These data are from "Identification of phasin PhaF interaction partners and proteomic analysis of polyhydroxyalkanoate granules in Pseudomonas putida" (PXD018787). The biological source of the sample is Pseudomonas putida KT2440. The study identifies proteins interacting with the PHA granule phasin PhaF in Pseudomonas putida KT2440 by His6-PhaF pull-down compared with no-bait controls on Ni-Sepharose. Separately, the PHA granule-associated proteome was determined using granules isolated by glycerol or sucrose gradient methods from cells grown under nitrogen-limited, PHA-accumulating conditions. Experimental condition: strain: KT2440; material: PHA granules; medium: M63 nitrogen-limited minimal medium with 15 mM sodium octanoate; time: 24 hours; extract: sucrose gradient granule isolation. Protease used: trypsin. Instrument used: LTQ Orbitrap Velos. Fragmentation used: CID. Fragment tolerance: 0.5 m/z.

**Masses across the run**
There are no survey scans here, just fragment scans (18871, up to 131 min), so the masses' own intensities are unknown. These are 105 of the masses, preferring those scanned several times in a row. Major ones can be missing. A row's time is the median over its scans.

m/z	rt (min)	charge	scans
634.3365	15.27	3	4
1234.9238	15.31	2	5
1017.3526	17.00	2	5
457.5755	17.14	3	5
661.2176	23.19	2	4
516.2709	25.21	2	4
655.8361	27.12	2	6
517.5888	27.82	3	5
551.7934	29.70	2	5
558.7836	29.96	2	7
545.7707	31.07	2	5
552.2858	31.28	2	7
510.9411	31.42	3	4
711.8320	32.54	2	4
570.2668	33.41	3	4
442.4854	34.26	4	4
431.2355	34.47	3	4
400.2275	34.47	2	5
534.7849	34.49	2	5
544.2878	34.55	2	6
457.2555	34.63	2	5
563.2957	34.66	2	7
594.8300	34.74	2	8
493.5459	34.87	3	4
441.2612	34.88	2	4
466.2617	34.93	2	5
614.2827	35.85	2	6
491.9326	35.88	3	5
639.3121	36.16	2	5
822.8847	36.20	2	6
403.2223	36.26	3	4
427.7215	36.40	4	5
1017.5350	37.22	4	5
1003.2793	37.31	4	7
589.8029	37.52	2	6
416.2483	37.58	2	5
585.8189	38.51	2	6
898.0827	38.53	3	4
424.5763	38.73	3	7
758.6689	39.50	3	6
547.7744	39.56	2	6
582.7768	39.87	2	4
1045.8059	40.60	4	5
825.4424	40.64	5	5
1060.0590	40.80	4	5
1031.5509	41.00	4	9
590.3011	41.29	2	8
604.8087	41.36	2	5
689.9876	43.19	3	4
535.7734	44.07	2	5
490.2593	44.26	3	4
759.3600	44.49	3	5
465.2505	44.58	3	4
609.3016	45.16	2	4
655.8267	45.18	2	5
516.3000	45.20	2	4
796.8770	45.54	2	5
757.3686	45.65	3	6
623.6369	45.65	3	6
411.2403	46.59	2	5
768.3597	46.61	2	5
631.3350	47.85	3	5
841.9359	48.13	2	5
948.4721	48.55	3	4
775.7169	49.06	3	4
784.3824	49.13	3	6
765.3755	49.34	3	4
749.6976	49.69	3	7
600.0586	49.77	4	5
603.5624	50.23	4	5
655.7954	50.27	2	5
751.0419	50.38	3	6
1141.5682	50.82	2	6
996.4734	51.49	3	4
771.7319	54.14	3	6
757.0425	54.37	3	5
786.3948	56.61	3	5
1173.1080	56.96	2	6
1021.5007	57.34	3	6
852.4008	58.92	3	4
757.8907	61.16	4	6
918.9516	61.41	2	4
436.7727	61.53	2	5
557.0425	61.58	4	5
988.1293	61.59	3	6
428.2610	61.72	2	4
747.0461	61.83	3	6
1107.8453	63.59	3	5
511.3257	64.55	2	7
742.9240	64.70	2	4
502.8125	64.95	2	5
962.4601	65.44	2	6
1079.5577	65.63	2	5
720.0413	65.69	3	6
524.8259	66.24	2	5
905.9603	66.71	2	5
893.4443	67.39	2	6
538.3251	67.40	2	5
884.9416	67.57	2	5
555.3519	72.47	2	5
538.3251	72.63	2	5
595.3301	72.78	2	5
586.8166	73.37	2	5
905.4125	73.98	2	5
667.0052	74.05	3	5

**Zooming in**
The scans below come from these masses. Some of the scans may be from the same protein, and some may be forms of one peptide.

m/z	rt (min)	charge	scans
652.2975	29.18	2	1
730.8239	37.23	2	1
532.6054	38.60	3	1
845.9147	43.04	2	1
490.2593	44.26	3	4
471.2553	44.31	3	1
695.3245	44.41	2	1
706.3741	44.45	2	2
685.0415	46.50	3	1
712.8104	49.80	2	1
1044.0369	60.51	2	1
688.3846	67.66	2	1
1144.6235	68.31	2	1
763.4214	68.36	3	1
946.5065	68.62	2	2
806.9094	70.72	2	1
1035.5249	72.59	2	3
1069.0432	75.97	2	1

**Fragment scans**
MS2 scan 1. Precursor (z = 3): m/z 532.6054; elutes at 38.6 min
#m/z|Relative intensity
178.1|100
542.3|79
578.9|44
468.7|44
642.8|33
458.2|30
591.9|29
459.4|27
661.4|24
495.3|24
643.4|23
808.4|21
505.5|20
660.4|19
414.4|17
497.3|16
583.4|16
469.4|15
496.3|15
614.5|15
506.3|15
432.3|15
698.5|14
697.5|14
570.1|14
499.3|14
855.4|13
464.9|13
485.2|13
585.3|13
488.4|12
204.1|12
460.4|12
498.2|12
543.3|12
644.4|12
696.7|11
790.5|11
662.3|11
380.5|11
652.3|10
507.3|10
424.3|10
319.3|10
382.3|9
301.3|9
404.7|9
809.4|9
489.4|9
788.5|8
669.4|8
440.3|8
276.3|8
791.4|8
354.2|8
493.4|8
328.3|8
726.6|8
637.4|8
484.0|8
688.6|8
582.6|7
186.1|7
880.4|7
Rank 1: GKDLVFQM[+15.9949]QTLDGK, probability 99%
Peak labels:
mz,ion
204.1,y(2)
319.3,y(3)
404.7,y(7)++
414.4,b(4) or y(4)-H2O
432.3,y(4)
468.7,y(8)++ or b(8)++
495.3,b(5)-H2O
542.3,y(9)++
591.9,y(10)++
643.4,b(6)-NH3 or y(6)-H2O
660.4,b(6)
661.4,y(6)
662.3,y(6) M+1
788.5,b(7)
808.4,y(7)
809.4,y(7) M+1

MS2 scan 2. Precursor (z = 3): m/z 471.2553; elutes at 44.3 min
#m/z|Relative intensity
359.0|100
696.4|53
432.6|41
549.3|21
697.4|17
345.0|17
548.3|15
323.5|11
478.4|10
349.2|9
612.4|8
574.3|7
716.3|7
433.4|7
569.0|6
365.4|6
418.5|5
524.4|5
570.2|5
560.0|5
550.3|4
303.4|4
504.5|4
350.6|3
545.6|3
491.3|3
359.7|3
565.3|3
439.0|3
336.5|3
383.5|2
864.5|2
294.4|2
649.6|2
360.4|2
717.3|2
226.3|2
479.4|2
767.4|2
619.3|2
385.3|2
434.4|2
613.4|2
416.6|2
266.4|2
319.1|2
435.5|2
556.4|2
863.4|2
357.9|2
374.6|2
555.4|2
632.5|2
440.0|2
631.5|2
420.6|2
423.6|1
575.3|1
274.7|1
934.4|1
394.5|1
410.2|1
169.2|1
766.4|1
Rank 1: GGAHPQPAFAIAFK, probability 90%
Peak labels:
mz,ion
323.5,b(7)++
359.0,b(8)++
432.6,b(9)++ or y(8)++
478.4,y(4)
479.4,y(4) M+1
524.4,b(11)++
548.3,b(6)
549.3,y(5)
550.3,y(5) M+1
560.0,b(12)++
649.6,y(12)++
696.4,y(6)
697.4,y(6) M+1
716.3,b(8)
717.3,b(8) M+1
767.4,y(7)
863.4,b(9)
864.5,y(8)

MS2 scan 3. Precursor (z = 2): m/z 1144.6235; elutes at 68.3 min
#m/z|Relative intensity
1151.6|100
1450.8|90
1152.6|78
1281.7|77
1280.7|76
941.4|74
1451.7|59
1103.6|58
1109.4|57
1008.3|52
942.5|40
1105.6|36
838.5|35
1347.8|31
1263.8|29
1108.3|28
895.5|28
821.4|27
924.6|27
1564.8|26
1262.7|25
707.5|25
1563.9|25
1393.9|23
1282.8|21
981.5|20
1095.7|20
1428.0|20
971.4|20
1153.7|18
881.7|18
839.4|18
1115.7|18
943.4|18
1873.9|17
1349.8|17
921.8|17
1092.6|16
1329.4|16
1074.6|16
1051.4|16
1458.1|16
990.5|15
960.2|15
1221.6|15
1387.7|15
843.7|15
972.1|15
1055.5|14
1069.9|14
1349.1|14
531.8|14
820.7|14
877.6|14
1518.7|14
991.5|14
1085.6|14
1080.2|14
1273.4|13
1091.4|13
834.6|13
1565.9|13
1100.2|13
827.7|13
Rank 1: DPVNISVIGIEPLPGQELELR, probability 90%
Peak labels:
mz,ion
707.5,b(7)-H2O
821.4,b(8)-NH3
838.5,b(8)
839.4,b(8) M+1
877.6,b(9)-H2O
895.5,b(9)
941.4,y(8)
942.5,y(8) M+1
990.5,b(10)-H2O
1151.6,y(10)
1152.6,y(10) M+1
1262.7,y(11)-H2O
1280.7,y(11)
1347.8,b(13)
1393.9,y(12)
1450.8,y(13)
1451.7,y(13) M+1
1563.9,y(14)
1564.8,y(14) M+1

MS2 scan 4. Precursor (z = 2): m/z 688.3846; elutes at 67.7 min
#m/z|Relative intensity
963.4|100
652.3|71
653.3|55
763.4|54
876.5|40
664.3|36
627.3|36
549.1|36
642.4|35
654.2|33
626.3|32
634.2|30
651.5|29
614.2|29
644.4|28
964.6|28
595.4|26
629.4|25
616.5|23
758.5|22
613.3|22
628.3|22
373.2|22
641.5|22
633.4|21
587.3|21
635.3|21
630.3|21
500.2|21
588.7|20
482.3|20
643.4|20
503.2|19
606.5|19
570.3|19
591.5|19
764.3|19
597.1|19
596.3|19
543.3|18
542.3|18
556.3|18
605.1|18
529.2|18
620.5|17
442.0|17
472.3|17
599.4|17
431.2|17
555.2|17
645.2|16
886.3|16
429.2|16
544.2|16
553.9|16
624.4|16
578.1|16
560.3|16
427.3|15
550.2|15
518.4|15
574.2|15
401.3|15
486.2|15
Rank 1: LSLVSLVDSVTDK, probability 80%
Peak labels:
mz,ion
472.3,a(5)
482.3,b(5)-H2O or y(9)++
500.2,b(5)
549.1,y(5)
550.2,y(5) M+1
613.3,b(6)
664.3,y(6)
763.4,y(7)
764.3,y(7) M+1
876.5,y(8)
963.4,y(9)
964.6,y(9) M+1

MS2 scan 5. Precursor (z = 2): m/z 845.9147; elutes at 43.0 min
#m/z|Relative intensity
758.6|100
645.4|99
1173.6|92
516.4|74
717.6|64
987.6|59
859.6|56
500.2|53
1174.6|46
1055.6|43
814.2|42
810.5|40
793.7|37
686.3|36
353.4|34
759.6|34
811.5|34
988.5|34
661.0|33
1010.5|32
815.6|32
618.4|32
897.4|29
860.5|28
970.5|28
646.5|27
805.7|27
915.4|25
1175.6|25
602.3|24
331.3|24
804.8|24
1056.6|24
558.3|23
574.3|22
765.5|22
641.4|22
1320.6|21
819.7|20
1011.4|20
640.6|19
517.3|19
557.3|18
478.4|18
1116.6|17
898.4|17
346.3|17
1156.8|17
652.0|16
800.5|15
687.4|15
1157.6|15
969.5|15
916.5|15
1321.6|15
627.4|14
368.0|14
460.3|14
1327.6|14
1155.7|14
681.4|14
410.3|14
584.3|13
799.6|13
Rank 1: EQLM[+15.9949]GEQTLEGLQAK, probability 99%
Peak labels:
mz,ion
346.3,y(3)
500.2,b(4)-H2O
516.4,y(5)
517.3,y(5) M+1
557.3,b(5)-H2O
558.3,b(5)-NH3
627.4,y(6)-H2O
645.4,y(6)
646.5,y(6) M+1
661.0,y(12)++
686.3,b(6)-H2O
717.6,y(13)++
758.6,y(7)
759.6,y(7) M+1
859.6,y(8)
860.5,y(8) M+1
915.4,b(8)-H2O
970.5,y(9)-NH3
987.6,y(9)
988.5,y(9) M+1
1116.6,y(10)
1155.7,y(11)-H2O
1157.6,b(10)-H2O
1173.6,y(11)
1174.6,y(11) M+1
1320.6,y(12)
1321.6,y(12) M+1
1327.6,b(12)-H2O

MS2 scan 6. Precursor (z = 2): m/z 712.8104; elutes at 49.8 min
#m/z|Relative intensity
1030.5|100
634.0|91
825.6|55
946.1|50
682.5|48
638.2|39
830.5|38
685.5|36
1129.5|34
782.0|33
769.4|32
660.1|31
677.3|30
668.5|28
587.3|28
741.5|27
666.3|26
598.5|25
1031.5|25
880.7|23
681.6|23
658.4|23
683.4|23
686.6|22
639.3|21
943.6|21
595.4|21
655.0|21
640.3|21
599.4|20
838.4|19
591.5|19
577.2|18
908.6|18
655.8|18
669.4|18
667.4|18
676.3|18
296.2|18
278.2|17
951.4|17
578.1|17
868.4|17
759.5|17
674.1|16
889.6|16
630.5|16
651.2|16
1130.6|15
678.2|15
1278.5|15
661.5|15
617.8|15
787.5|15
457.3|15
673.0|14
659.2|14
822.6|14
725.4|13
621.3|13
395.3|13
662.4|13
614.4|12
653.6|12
Rank 1: unidentified

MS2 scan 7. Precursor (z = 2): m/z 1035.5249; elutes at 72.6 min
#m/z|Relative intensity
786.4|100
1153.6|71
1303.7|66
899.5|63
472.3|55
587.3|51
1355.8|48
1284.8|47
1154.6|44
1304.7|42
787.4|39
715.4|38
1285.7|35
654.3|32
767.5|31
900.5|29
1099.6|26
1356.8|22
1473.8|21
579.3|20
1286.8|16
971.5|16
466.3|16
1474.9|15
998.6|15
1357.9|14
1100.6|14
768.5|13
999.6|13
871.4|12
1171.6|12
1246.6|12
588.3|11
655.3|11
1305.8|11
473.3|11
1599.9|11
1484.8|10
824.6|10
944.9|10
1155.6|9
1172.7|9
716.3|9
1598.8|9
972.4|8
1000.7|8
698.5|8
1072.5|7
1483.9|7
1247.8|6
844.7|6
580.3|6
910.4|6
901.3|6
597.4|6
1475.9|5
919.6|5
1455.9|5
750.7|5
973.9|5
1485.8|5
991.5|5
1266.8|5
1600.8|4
Rank 1: [-17.0265]-QAAETLGIGFTVLAQDPAER, probability 99%
Peak labels:
mz,ion
466.3,b(5)-H2O
472.3,y(4)
473.3,y(4) M+1
579.3,b(6)-H2O
587.3,y(5)
588.3,y(5) M+1
597.4,b(6)
654.3,b(7)
655.3,b(7) M+1
698.5,y(6)-NH3
715.4,y(6)
716.3,y(6) M+1
767.5,b(8)
768.5,b(8) M+1
786.4,y(7)
787.4,y(7) M+1
824.6,b(9)
844.7,y(16)++
899.5,y(8)
900.5,y(8) M+1
944.9,y(18)++
971.5,b(10)
972.4,b(10) M+1
998.6,y(9)
1072.5,b(11)
1099.6,y(10)
1100.6,y(10) M+1
1153.6,b(12)-H2O
1154.6,b(12)-H2O M+1
1171.6,b(12)
1172.7,b(12) M+1
1246.6,y(11)
1266.8,b(13)-H2O
1284.8,b(13)
1285.7,b(13) M+1
1303.7,y(12)
1304.7,y(12) M+1
1355.8,b(14)
1356.8,b(14) M+1
1473.8,y(14)
1474.9,y(14) M+1
1483.9,b(15)
1598.8,b(16)
1599.9,b(16) M+1

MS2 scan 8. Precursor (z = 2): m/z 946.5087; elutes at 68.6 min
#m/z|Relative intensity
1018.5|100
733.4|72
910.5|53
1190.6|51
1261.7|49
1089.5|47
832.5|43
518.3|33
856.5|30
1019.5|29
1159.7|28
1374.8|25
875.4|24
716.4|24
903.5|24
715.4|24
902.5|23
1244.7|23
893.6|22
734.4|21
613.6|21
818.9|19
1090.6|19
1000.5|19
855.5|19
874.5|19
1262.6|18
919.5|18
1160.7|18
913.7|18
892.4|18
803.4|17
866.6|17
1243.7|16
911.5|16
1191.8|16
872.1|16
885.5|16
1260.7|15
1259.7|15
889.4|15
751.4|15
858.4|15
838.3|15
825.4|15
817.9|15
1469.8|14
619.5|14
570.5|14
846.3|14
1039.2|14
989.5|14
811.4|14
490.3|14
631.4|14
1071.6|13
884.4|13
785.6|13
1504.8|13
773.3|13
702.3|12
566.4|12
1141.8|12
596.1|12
Rank 1: FVSALIATADAVNTELTR, probability 99%
Peak labels:
mz,ion
490.3,a(5)
518.3,y(4) or b(5)
619.5,y(5)
631.4,b(6)
702.3,b(7)
733.4,y(6)
734.4,y(6) M+1
803.4,b(8)
832.5,y(7)
856.5,b(9)-H2O
874.5,b(9)
903.5,y(8)
989.5,b(10)
1000.5,y(9)-H2O
1018.5,y(9)
1019.5,y(9) M+1
1071.6,y(10)-H2O
1089.5,y(10)
1090.6,y(10) M+1
1159.7,b(12)
1160.7,b(12) M+1
1190.6,y(11)
1191.8,y(11) M+1
1261.7,y(12)
1262.6,y(12) M+1
1374.8,b(14) or y(13)

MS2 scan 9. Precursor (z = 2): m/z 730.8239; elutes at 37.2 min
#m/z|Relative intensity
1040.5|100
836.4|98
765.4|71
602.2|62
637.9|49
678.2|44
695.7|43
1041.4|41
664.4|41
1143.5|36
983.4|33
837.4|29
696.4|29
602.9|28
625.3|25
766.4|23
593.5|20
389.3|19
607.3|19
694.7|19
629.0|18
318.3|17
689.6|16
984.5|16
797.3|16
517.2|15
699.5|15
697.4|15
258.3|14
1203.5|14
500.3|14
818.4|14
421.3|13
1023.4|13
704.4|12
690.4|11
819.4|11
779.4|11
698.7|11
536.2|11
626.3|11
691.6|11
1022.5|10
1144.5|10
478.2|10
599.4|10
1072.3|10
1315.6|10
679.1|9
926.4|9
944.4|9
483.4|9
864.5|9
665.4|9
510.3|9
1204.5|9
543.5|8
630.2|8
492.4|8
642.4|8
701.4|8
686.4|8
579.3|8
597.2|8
Rank 1: DAAYGFATM[+15.9949]QAGNK, probability 99%
Peak labels:
mz,ion
258.3,b(3)
318.3,y(3)
389.3,y(4)
421.3,b(4)
478.2,b(5)
492.4,y(9)++
500.3,y(5)-NH3
517.2,y(5)
597.2,a(6)
602.2,y(11)++
607.3,b(6)-H2O
625.3,b(6)
626.3,b(6) M+1
637.9,y(12)++
664.4,y(6)
665.4,y(6) M+1
696.4,b(7)
697.4,b(7) M+1
765.4,y(7)
766.4,y(7) M+1
779.4,b(8)-H2O
797.3,b(8)
818.4,y(8)-H2O
836.4,y(8)
837.4,y(8) M+1
926.4,b(9)-H2O
944.4,b(9)
983.4,y(9)
984.5,y(9) M+1
1022.5,y(10)-H2O
1040.5,y(10)
1041.4,y(10) M+1
1143.5,b(11)
1144.5,b(11) M+1
1203.5,y(11)
1204.5,y(11) M+1

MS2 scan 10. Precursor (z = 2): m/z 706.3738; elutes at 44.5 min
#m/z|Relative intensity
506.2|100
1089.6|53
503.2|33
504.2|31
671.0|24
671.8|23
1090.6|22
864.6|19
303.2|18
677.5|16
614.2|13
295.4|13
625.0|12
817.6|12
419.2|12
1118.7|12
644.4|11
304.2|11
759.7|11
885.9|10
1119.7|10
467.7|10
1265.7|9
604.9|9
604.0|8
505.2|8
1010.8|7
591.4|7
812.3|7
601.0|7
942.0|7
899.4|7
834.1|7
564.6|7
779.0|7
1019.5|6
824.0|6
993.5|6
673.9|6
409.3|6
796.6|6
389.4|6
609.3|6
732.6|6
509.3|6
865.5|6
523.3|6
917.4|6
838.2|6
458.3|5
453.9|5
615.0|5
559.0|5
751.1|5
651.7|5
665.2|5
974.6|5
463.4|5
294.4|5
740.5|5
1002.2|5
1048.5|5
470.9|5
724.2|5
Rank 1: GGAHPQPAFAIAFK, probability 98%
Peak labels:
mz,ion
467.7,b(10)++
614.2,y(11)++
864.6,y(8)
865.5,y(8) M+1
917.4,b(10)-NH3
974.6,y(9)-H2O
1089.6,y(10)
1090.6,y(10) M+1
1118.7,b(12)
1119.7,b(12) M+1
1265.7,b(13)

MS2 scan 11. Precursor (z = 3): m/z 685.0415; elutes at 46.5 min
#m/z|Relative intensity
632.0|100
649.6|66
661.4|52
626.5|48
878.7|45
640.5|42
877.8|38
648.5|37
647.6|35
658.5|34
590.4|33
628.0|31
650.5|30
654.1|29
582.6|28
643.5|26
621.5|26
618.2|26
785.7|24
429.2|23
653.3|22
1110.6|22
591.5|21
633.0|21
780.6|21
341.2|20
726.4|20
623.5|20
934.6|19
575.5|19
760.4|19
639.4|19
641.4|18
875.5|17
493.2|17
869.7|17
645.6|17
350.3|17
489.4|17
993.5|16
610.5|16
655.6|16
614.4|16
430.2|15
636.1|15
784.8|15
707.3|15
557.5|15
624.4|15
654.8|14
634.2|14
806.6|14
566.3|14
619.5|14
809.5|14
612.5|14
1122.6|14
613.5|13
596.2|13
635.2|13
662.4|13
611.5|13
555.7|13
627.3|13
Rank 1: ANIWKPVLQQDVATQSVR, probability 99%
Peak labels:
mz,ion
489.4,y(4)
566.3,y(10)++
590.4,y(5)
647.6,b(11)++
661.4,y(6)
662.4,y(6) M+1
760.4,y(7)
809.5,b(7)
875.5,y(8)
877.8,y(15)++
934.6,y(16)++

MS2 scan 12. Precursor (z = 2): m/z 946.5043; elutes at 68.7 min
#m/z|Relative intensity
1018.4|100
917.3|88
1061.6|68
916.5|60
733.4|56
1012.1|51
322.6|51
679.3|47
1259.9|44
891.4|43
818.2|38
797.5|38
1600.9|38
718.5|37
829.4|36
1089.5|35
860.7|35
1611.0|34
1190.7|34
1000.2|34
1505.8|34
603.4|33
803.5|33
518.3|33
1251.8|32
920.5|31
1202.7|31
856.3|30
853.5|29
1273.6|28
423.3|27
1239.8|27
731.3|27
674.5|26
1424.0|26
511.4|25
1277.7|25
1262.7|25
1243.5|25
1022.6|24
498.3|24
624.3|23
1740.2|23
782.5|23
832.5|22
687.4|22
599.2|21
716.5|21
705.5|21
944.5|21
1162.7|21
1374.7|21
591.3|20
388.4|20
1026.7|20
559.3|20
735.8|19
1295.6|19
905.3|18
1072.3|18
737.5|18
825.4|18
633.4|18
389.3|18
Same precursor as scan 8 and at about the same time. Shared peaks include scan 8's b(8), y(6), y(7), y(9), y(10) and y(11).
Rank 1: FVSALIATADAVNTELTR, probability 99%
Peak labels:
mz,ion
518.3,y(4) or b(5)
674.5,a(7)
733.4,y(6)
803.5,b(8)
832.5,y(7)
1018.4,y(9)
1089.5,y(10)
1190.7,y(11)
1243.5,y(12)-H2O
1273.6,b(13)
1374.7,y(13) or b(14)

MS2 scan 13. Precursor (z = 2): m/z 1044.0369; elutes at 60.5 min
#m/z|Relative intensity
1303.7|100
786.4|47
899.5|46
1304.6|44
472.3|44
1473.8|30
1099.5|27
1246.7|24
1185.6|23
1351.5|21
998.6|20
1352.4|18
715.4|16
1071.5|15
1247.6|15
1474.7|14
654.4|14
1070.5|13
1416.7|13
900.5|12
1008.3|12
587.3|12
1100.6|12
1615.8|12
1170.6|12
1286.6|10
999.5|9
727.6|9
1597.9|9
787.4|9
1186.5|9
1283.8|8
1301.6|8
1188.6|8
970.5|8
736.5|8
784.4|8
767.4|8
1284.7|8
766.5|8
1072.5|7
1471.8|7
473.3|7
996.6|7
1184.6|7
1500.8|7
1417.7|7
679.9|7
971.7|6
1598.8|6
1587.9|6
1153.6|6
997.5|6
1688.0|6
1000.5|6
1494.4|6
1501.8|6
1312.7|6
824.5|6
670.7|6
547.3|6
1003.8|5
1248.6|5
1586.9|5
Against scan 7, this peptide measures about 17.02 Da heavier. The peaks in common include that scan's y(6), y(7), y(8), y(9), y(10), y(11), y(12) and y(14). Shifted by that mass: that scan's b(8) to 784.4, b(12) to 1188.6, b(13) to 1301.6, b(15) to 1500.8, b(16) to 1615.8.
Rank 1: QAAETLGIGFTVLAQDPAER, probability 99%
Peak labels:
mz,ion
472.3,y(4)
587.3,y(5)
654.4,b(7)-NH3
715.4,y(6)
766.5,b(8)-H2O
767.4,b(8)-NH3
784.4,b(8)
786.4,y(7)
787.4,y(7) M+1
824.5,b(9)-NH3
899.5,y(8)
900.5,y(8) M+1
970.5,b(10)-H2O
998.6,y(9)
999.5,y(9) M+1
1071.5,b(11)-H2O
1099.5,y(10)
1100.6,y(10) M+1
1170.6,b(12)-H2O
1188.6,b(12)
1246.7,y(11)
1247.6,y(11) M+1
1283.8,b(13)-H2O
1286.6,y(12)-NH3
1301.6,b(13)
1303.7,y(12)
1304.6,y(12) M+1
1416.7,y(13)
1417.7,y(13) M+1
1473.8,y(14)
1474.7,y(14) M+1
1500.8,b(15)
1501.8,b(15) M+1
1586.9,y(15)
1587.9,a(16)
1597.9,b(16)-H2O
1615.8,b(16)
1688.0,y(16)

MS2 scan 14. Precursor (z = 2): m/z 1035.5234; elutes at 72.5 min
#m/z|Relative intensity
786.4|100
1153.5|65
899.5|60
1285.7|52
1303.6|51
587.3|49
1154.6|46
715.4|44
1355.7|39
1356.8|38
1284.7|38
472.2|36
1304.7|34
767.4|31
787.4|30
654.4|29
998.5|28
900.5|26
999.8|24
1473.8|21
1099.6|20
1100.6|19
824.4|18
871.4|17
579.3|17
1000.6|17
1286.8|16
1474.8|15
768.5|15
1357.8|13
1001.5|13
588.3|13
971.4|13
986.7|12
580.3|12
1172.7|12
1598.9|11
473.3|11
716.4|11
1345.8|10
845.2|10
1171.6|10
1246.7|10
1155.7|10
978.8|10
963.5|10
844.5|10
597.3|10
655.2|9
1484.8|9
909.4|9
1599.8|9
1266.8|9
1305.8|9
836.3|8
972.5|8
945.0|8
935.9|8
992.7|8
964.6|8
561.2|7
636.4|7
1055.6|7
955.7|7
Same precursor as scan 7 and at about the same time. Shared peaks include that scan's y(7), y(8), y(9), y(10), y(11), y(12), y(14) and y(16)++.
Rank 1: [-17.0265]-QAAETLGIGFTVLAQDPAER, probability 99%
Peak labels:
mz,ion
472.2,y(4)
473.3,y(4) M+1
579.3,b(6)-H2O
587.3,y(5)
588.3,y(5) M+1
597.3,b(6)
636.4,b(7)-H2O
654.4,b(7)
655.2,b(7) M+1
715.4,y(6)
716.4,y(6) M+1
767.4,b(8)
768.5,b(8) M+1
786.4,y(7)
787.4,y(7) M+1
824.4,b(9)
844.5,y(16)++
899.5,y(8)
900.5,y(8) M+1
909.4,y(17)++
971.4,b(10)
972.5,b(10) M+1
998.5,y(9)
1055.6,b(11)-NH3
1099.6,y(10)
1153.5,b(12)-H2O
1154.6,b(12)-H2O M+1
1171.6,b(12)
1246.7,y(11)
1284.7,b(13)
1303.6,y(12)
1304.7,y(12) M+1
1355.7,b(14)
1356.8,b(14) M+1
1473.8,y(14)
1474.8,y(14) M+1
1598.9,b(16)
1599.8,b(16) M+1

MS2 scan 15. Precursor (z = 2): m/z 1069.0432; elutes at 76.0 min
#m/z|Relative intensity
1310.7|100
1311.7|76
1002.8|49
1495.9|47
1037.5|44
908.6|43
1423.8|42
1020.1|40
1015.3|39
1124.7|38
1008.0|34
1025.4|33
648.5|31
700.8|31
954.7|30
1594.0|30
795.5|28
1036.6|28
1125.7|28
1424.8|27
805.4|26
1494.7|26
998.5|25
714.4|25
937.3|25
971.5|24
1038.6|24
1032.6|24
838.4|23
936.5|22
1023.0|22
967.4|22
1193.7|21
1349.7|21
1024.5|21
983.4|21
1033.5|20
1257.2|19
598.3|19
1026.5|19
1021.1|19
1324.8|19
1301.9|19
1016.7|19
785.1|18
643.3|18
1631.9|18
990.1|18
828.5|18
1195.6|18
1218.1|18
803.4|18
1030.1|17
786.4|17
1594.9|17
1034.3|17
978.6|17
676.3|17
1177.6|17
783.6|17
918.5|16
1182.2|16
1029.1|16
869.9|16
Rank 1: LDSDLVALDASELFEASITK, probability 99%
Peak labels:
mz,ion
643.3,b(6)
648.5,y(6)
714.4,b(7)
795.5,y(7)
908.6,y(8)
1037.5,y(9)
1038.6,y(9) M+1
1124.7,y(10)
1125.7,y(10) M+1
1195.6,y(11)
1310.7,y(12)
1311.7,y(12) M+1
1324.8,b(13)-H2O
1423.8,y(13)
1424.8,y(13) M+1
1494.7,y(14)
1594.0,y(15)
1594.9,y(15) M+1

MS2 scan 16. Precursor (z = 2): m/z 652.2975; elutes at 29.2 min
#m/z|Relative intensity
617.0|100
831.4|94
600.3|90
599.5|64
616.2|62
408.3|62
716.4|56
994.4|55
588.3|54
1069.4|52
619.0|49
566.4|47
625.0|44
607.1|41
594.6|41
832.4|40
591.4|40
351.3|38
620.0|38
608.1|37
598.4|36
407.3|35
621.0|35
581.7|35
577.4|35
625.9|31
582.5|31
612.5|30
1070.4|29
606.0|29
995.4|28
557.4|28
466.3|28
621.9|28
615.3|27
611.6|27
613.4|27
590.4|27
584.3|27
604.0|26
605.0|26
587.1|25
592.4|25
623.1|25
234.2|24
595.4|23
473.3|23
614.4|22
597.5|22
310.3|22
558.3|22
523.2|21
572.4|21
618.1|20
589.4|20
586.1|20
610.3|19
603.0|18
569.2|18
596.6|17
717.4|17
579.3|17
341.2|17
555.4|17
Rank 1: no peptide assigned

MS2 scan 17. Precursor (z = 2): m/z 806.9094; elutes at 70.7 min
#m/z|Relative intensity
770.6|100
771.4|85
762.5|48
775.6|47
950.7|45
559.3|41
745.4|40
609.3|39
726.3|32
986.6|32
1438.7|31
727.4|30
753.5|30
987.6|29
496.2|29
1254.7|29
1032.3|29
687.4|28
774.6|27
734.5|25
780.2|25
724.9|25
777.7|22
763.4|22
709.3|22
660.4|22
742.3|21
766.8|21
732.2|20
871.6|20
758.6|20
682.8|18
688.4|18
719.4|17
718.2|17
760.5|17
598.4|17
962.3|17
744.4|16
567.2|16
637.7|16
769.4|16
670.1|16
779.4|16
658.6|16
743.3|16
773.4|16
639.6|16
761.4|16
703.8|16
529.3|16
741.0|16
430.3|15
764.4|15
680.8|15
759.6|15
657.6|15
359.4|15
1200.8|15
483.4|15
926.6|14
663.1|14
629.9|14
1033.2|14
Rank 1: [-17.0265]-QSDVTLDALQEALAR, probability 99%
Peak labels:
mz,ion
359.4,y(3)
430.3,y(4)
496.2,b(5)-H2O
559.3,y(5)
609.3,b(6)-H2O
687.4,y(6)
742.3,b(7)
871.6,y(8)
926.6,b(9)
986.6,y(9)
1200.8,y(11)
1254.7,b(12)
1438.7,b(14)

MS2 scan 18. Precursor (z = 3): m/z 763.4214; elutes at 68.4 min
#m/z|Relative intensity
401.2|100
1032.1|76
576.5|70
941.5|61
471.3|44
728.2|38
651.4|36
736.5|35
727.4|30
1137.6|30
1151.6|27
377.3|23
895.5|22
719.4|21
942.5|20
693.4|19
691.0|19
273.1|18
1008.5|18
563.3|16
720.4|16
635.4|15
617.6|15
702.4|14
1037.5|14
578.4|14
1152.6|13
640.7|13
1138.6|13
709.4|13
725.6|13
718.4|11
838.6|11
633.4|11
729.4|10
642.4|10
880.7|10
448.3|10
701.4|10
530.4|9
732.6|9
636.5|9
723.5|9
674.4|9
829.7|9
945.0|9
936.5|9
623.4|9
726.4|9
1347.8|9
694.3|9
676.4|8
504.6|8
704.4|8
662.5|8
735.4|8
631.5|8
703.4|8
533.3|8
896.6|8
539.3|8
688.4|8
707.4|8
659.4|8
The same neutral mass as scan 3, in a different charge state and at about the same time. Shared peaks include that scan's b(8), b(9), b(13), y(8) and y(10).
Rank 1: DPVNISVIGIEPLPGQELELR, probability 90%
Peak labels:
mz,ion
471.3,y(8)++
530.4,y(4)
539.3,b(5)
576.5,y(10)++
640.7,y(11)++
659.4,y(5)
674.4,b(13)++
688.4,y(12)-H2O++
707.4,b(7)-H2O
838.6,b(8)
895.5,b(9)
896.6,b(9) M+1
936.5,b(18)++
941.5,y(8)
942.5,y(8) M+1
1008.5,b(10)
1137.6,b(11)
1138.6,b(11) M+1
1151.6,y(10)
1152.6,y(10) M+1
1347.8,b(13)

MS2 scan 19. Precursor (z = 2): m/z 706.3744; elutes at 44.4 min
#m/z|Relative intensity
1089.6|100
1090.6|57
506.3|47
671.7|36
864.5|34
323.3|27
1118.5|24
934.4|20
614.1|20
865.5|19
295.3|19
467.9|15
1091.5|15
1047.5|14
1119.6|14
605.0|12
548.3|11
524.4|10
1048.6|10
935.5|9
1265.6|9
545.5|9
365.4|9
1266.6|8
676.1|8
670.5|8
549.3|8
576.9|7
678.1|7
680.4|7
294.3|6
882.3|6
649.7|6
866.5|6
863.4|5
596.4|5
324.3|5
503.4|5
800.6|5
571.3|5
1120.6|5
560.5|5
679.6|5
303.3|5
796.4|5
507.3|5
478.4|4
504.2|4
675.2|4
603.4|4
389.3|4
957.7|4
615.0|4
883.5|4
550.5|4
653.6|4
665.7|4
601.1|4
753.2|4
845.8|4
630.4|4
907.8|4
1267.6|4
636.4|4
The same precursor as scan 10 and at about the same time. The peaks in common include scan 10's b(10)++, b(12), b(13), y(8), y(10) and y(11)++.
Rank 1: GGAHPQPAFAIAFK, probability 99%
Peak labels:
mz,ion
294.3,y(2)
295.3,a(4)
323.3,b(4) or b(7)++
365.4,y(3)
467.9,b(10)++
478.4,y(4)
524.4,b(11)++
545.5,y(10)++
548.3,b(6)
549.3,y(5)
614.1,y(11)++
863.4,b(9)
864.5,y(8)
865.5,y(8) M+1
934.4,b(10)
935.5,b(10) M+1
1047.5,b(11)
1048.6,b(11) M+1
1089.6,y(10)
1090.6,y(10) M+1
1118.5,b(12)
1119.6,b(12) M+1
1265.6,b(13)
1266.6,b(13) M+1

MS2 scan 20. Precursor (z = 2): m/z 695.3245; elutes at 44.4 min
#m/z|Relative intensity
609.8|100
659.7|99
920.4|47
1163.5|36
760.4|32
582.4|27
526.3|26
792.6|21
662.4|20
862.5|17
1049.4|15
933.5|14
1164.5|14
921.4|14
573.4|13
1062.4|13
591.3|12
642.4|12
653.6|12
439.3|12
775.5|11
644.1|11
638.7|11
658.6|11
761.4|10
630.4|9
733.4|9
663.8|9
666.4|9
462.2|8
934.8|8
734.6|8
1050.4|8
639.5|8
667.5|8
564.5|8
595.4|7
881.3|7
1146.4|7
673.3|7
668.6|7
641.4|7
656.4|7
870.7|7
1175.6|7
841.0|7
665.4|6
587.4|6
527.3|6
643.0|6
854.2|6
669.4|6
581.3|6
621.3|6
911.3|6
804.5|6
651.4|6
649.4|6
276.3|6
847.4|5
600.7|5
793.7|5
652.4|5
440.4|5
Rank 1: LLNEC[+57.0215]SFSYTR, probability 99%
Peak labels:
mz,ion
276.3,y(2)
439.3,y(3)
526.3,y(4)
527.3,y(4) M+1
573.4,y(9)-H2O++
582.4,y(9)++
638.7,y(10)++
673.3,y(5)
760.4,y(6)
761.4,y(6) M+1
847.4,b(7)-NH3
920.4,y(7)
921.4,y(7) M+1
933.5,b(8)-H2O
1049.4,y(8)
1050.4,y(8) M+1
1146.4,y(9)-NH3
1163.5,y(9)
1164.5,y(9) M+1

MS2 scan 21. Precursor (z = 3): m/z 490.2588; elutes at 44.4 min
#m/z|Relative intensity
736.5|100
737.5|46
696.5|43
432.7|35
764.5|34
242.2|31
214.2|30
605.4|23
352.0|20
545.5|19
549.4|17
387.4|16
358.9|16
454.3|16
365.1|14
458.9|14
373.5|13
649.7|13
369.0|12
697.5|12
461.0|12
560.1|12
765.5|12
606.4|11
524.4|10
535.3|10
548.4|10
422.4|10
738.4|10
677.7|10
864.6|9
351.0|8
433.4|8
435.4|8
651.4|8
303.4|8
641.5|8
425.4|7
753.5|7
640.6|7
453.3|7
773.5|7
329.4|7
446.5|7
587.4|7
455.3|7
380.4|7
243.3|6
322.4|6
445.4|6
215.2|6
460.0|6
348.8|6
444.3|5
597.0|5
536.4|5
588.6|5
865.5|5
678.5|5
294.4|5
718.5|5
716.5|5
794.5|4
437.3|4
Relative to scan 2, this peptide measures about 57.01 Da heavier. The peaks in common include scan 2's y(5), y(6), y(8) and y(12)++. Moved by the same mass, divided by the ion's charge: scan 2's b(6) to 605.4, b(7)++ to 352.0, b(8) to 773.5, b(8)++ to 387.4.
Rank 1: [+57.0215]-GGAHPQPAFAIAFK, probability 65% / GGAH[+57.0215]PQPAFAIAFK, probability 20%
Peak labels for the first candidate:
mz,ion
352.0,b(7)++
365.1,y(3)
380.4,b(4)
387.4,b(8)++
432.7,y(8)++
461.0,b(9)++
545.5,y(10)++
549.4,y(5)
587.4,b(6)-H2O
605.4,b(6)
606.4,b(6) M+1
649.7,y(12)++
696.5,y(6)
697.5,y(6) M+1
773.5,b(8)
864.6,y(8)
865.5,y(8) M+1

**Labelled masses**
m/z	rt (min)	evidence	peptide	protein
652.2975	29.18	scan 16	unlabelled	-
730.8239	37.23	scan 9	DAAYGFATM[+15.9949]QAGNK	SCP2 domain-containing protein (Q88C71)
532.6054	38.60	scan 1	GKDLVFQM[+15.9949]QTLDGK	SCP2 domain-containing protein (Q88C71)
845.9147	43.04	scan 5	EQLM[+15.9949]GEQTLEGLQAK	Thioredoxin (Q88MC7)
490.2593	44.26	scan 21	[+57.0215]-GGAHPQPAFAIAFK (site uncertain)	SCP2 domain-containing protein (Q88C71)
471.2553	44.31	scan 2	GGAHPQPAFAIAFK	SCP2 domain-containing protein (Q88C71)
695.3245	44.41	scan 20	LLNEC[+57.0215]SFSYTR	galU
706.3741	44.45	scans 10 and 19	GGAHPQPAFAIAFK	SCP2 domain-containing protein (Q88C71)
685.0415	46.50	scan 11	ANIWKPVLQQDVATQSVR	Sulfatase N-terminal domain-containing protein (Q88LT9)
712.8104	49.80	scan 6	unlabelled	-
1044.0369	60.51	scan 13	QAAETLGIGFTVLAQDPAER	Thioredoxin (Q88MC7)
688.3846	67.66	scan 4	LSLVSLVDSVTDK (uncertain)	RecF/RecN/SMC N-terminal domain-containing protein (Q88GM9), if the peptide is right
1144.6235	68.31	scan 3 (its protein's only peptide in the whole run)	DPVNISVIGIEPLPGQELELR	Lipoprotein (Q88KU8) (rests on one peptide)
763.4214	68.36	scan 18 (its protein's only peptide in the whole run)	DPVNISVIGIEPLPGQELELR	Lipoprotein (Q88KU8) (rests on one peptide)
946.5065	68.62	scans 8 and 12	FVSALIATADAVNTELTR	RecF/RecN/SMC N-terminal domain-containing protein (Q88GM9)
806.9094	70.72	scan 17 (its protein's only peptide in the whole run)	[-17.0265]-QSDVTLDALQEALAR	CHAD domain-containing protein (Q88KI3) (rests on one peptide)
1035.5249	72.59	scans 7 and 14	[-17.0265]-QAAETLGIGFTVLAQDPAER	Thioredoxin (Q88MC7)
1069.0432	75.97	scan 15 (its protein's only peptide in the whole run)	LDSDLVALDASELFEASITK	cysB (rests on one peptide)

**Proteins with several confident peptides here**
- Scans 1, 2, 9, 10, 19 and 21: 3 peptides of SCP2 domain-containing protein (PP_5312, Q88C71). These scans cover residues 30-43 and 59-86 of its 124 residues.
- Scans 5, 7, 13 and 14: 2 peptides of Thioredoxin (PP_1646, Q88MC7). These scans cover residues 91-110 and 133-147 of its 154 residues.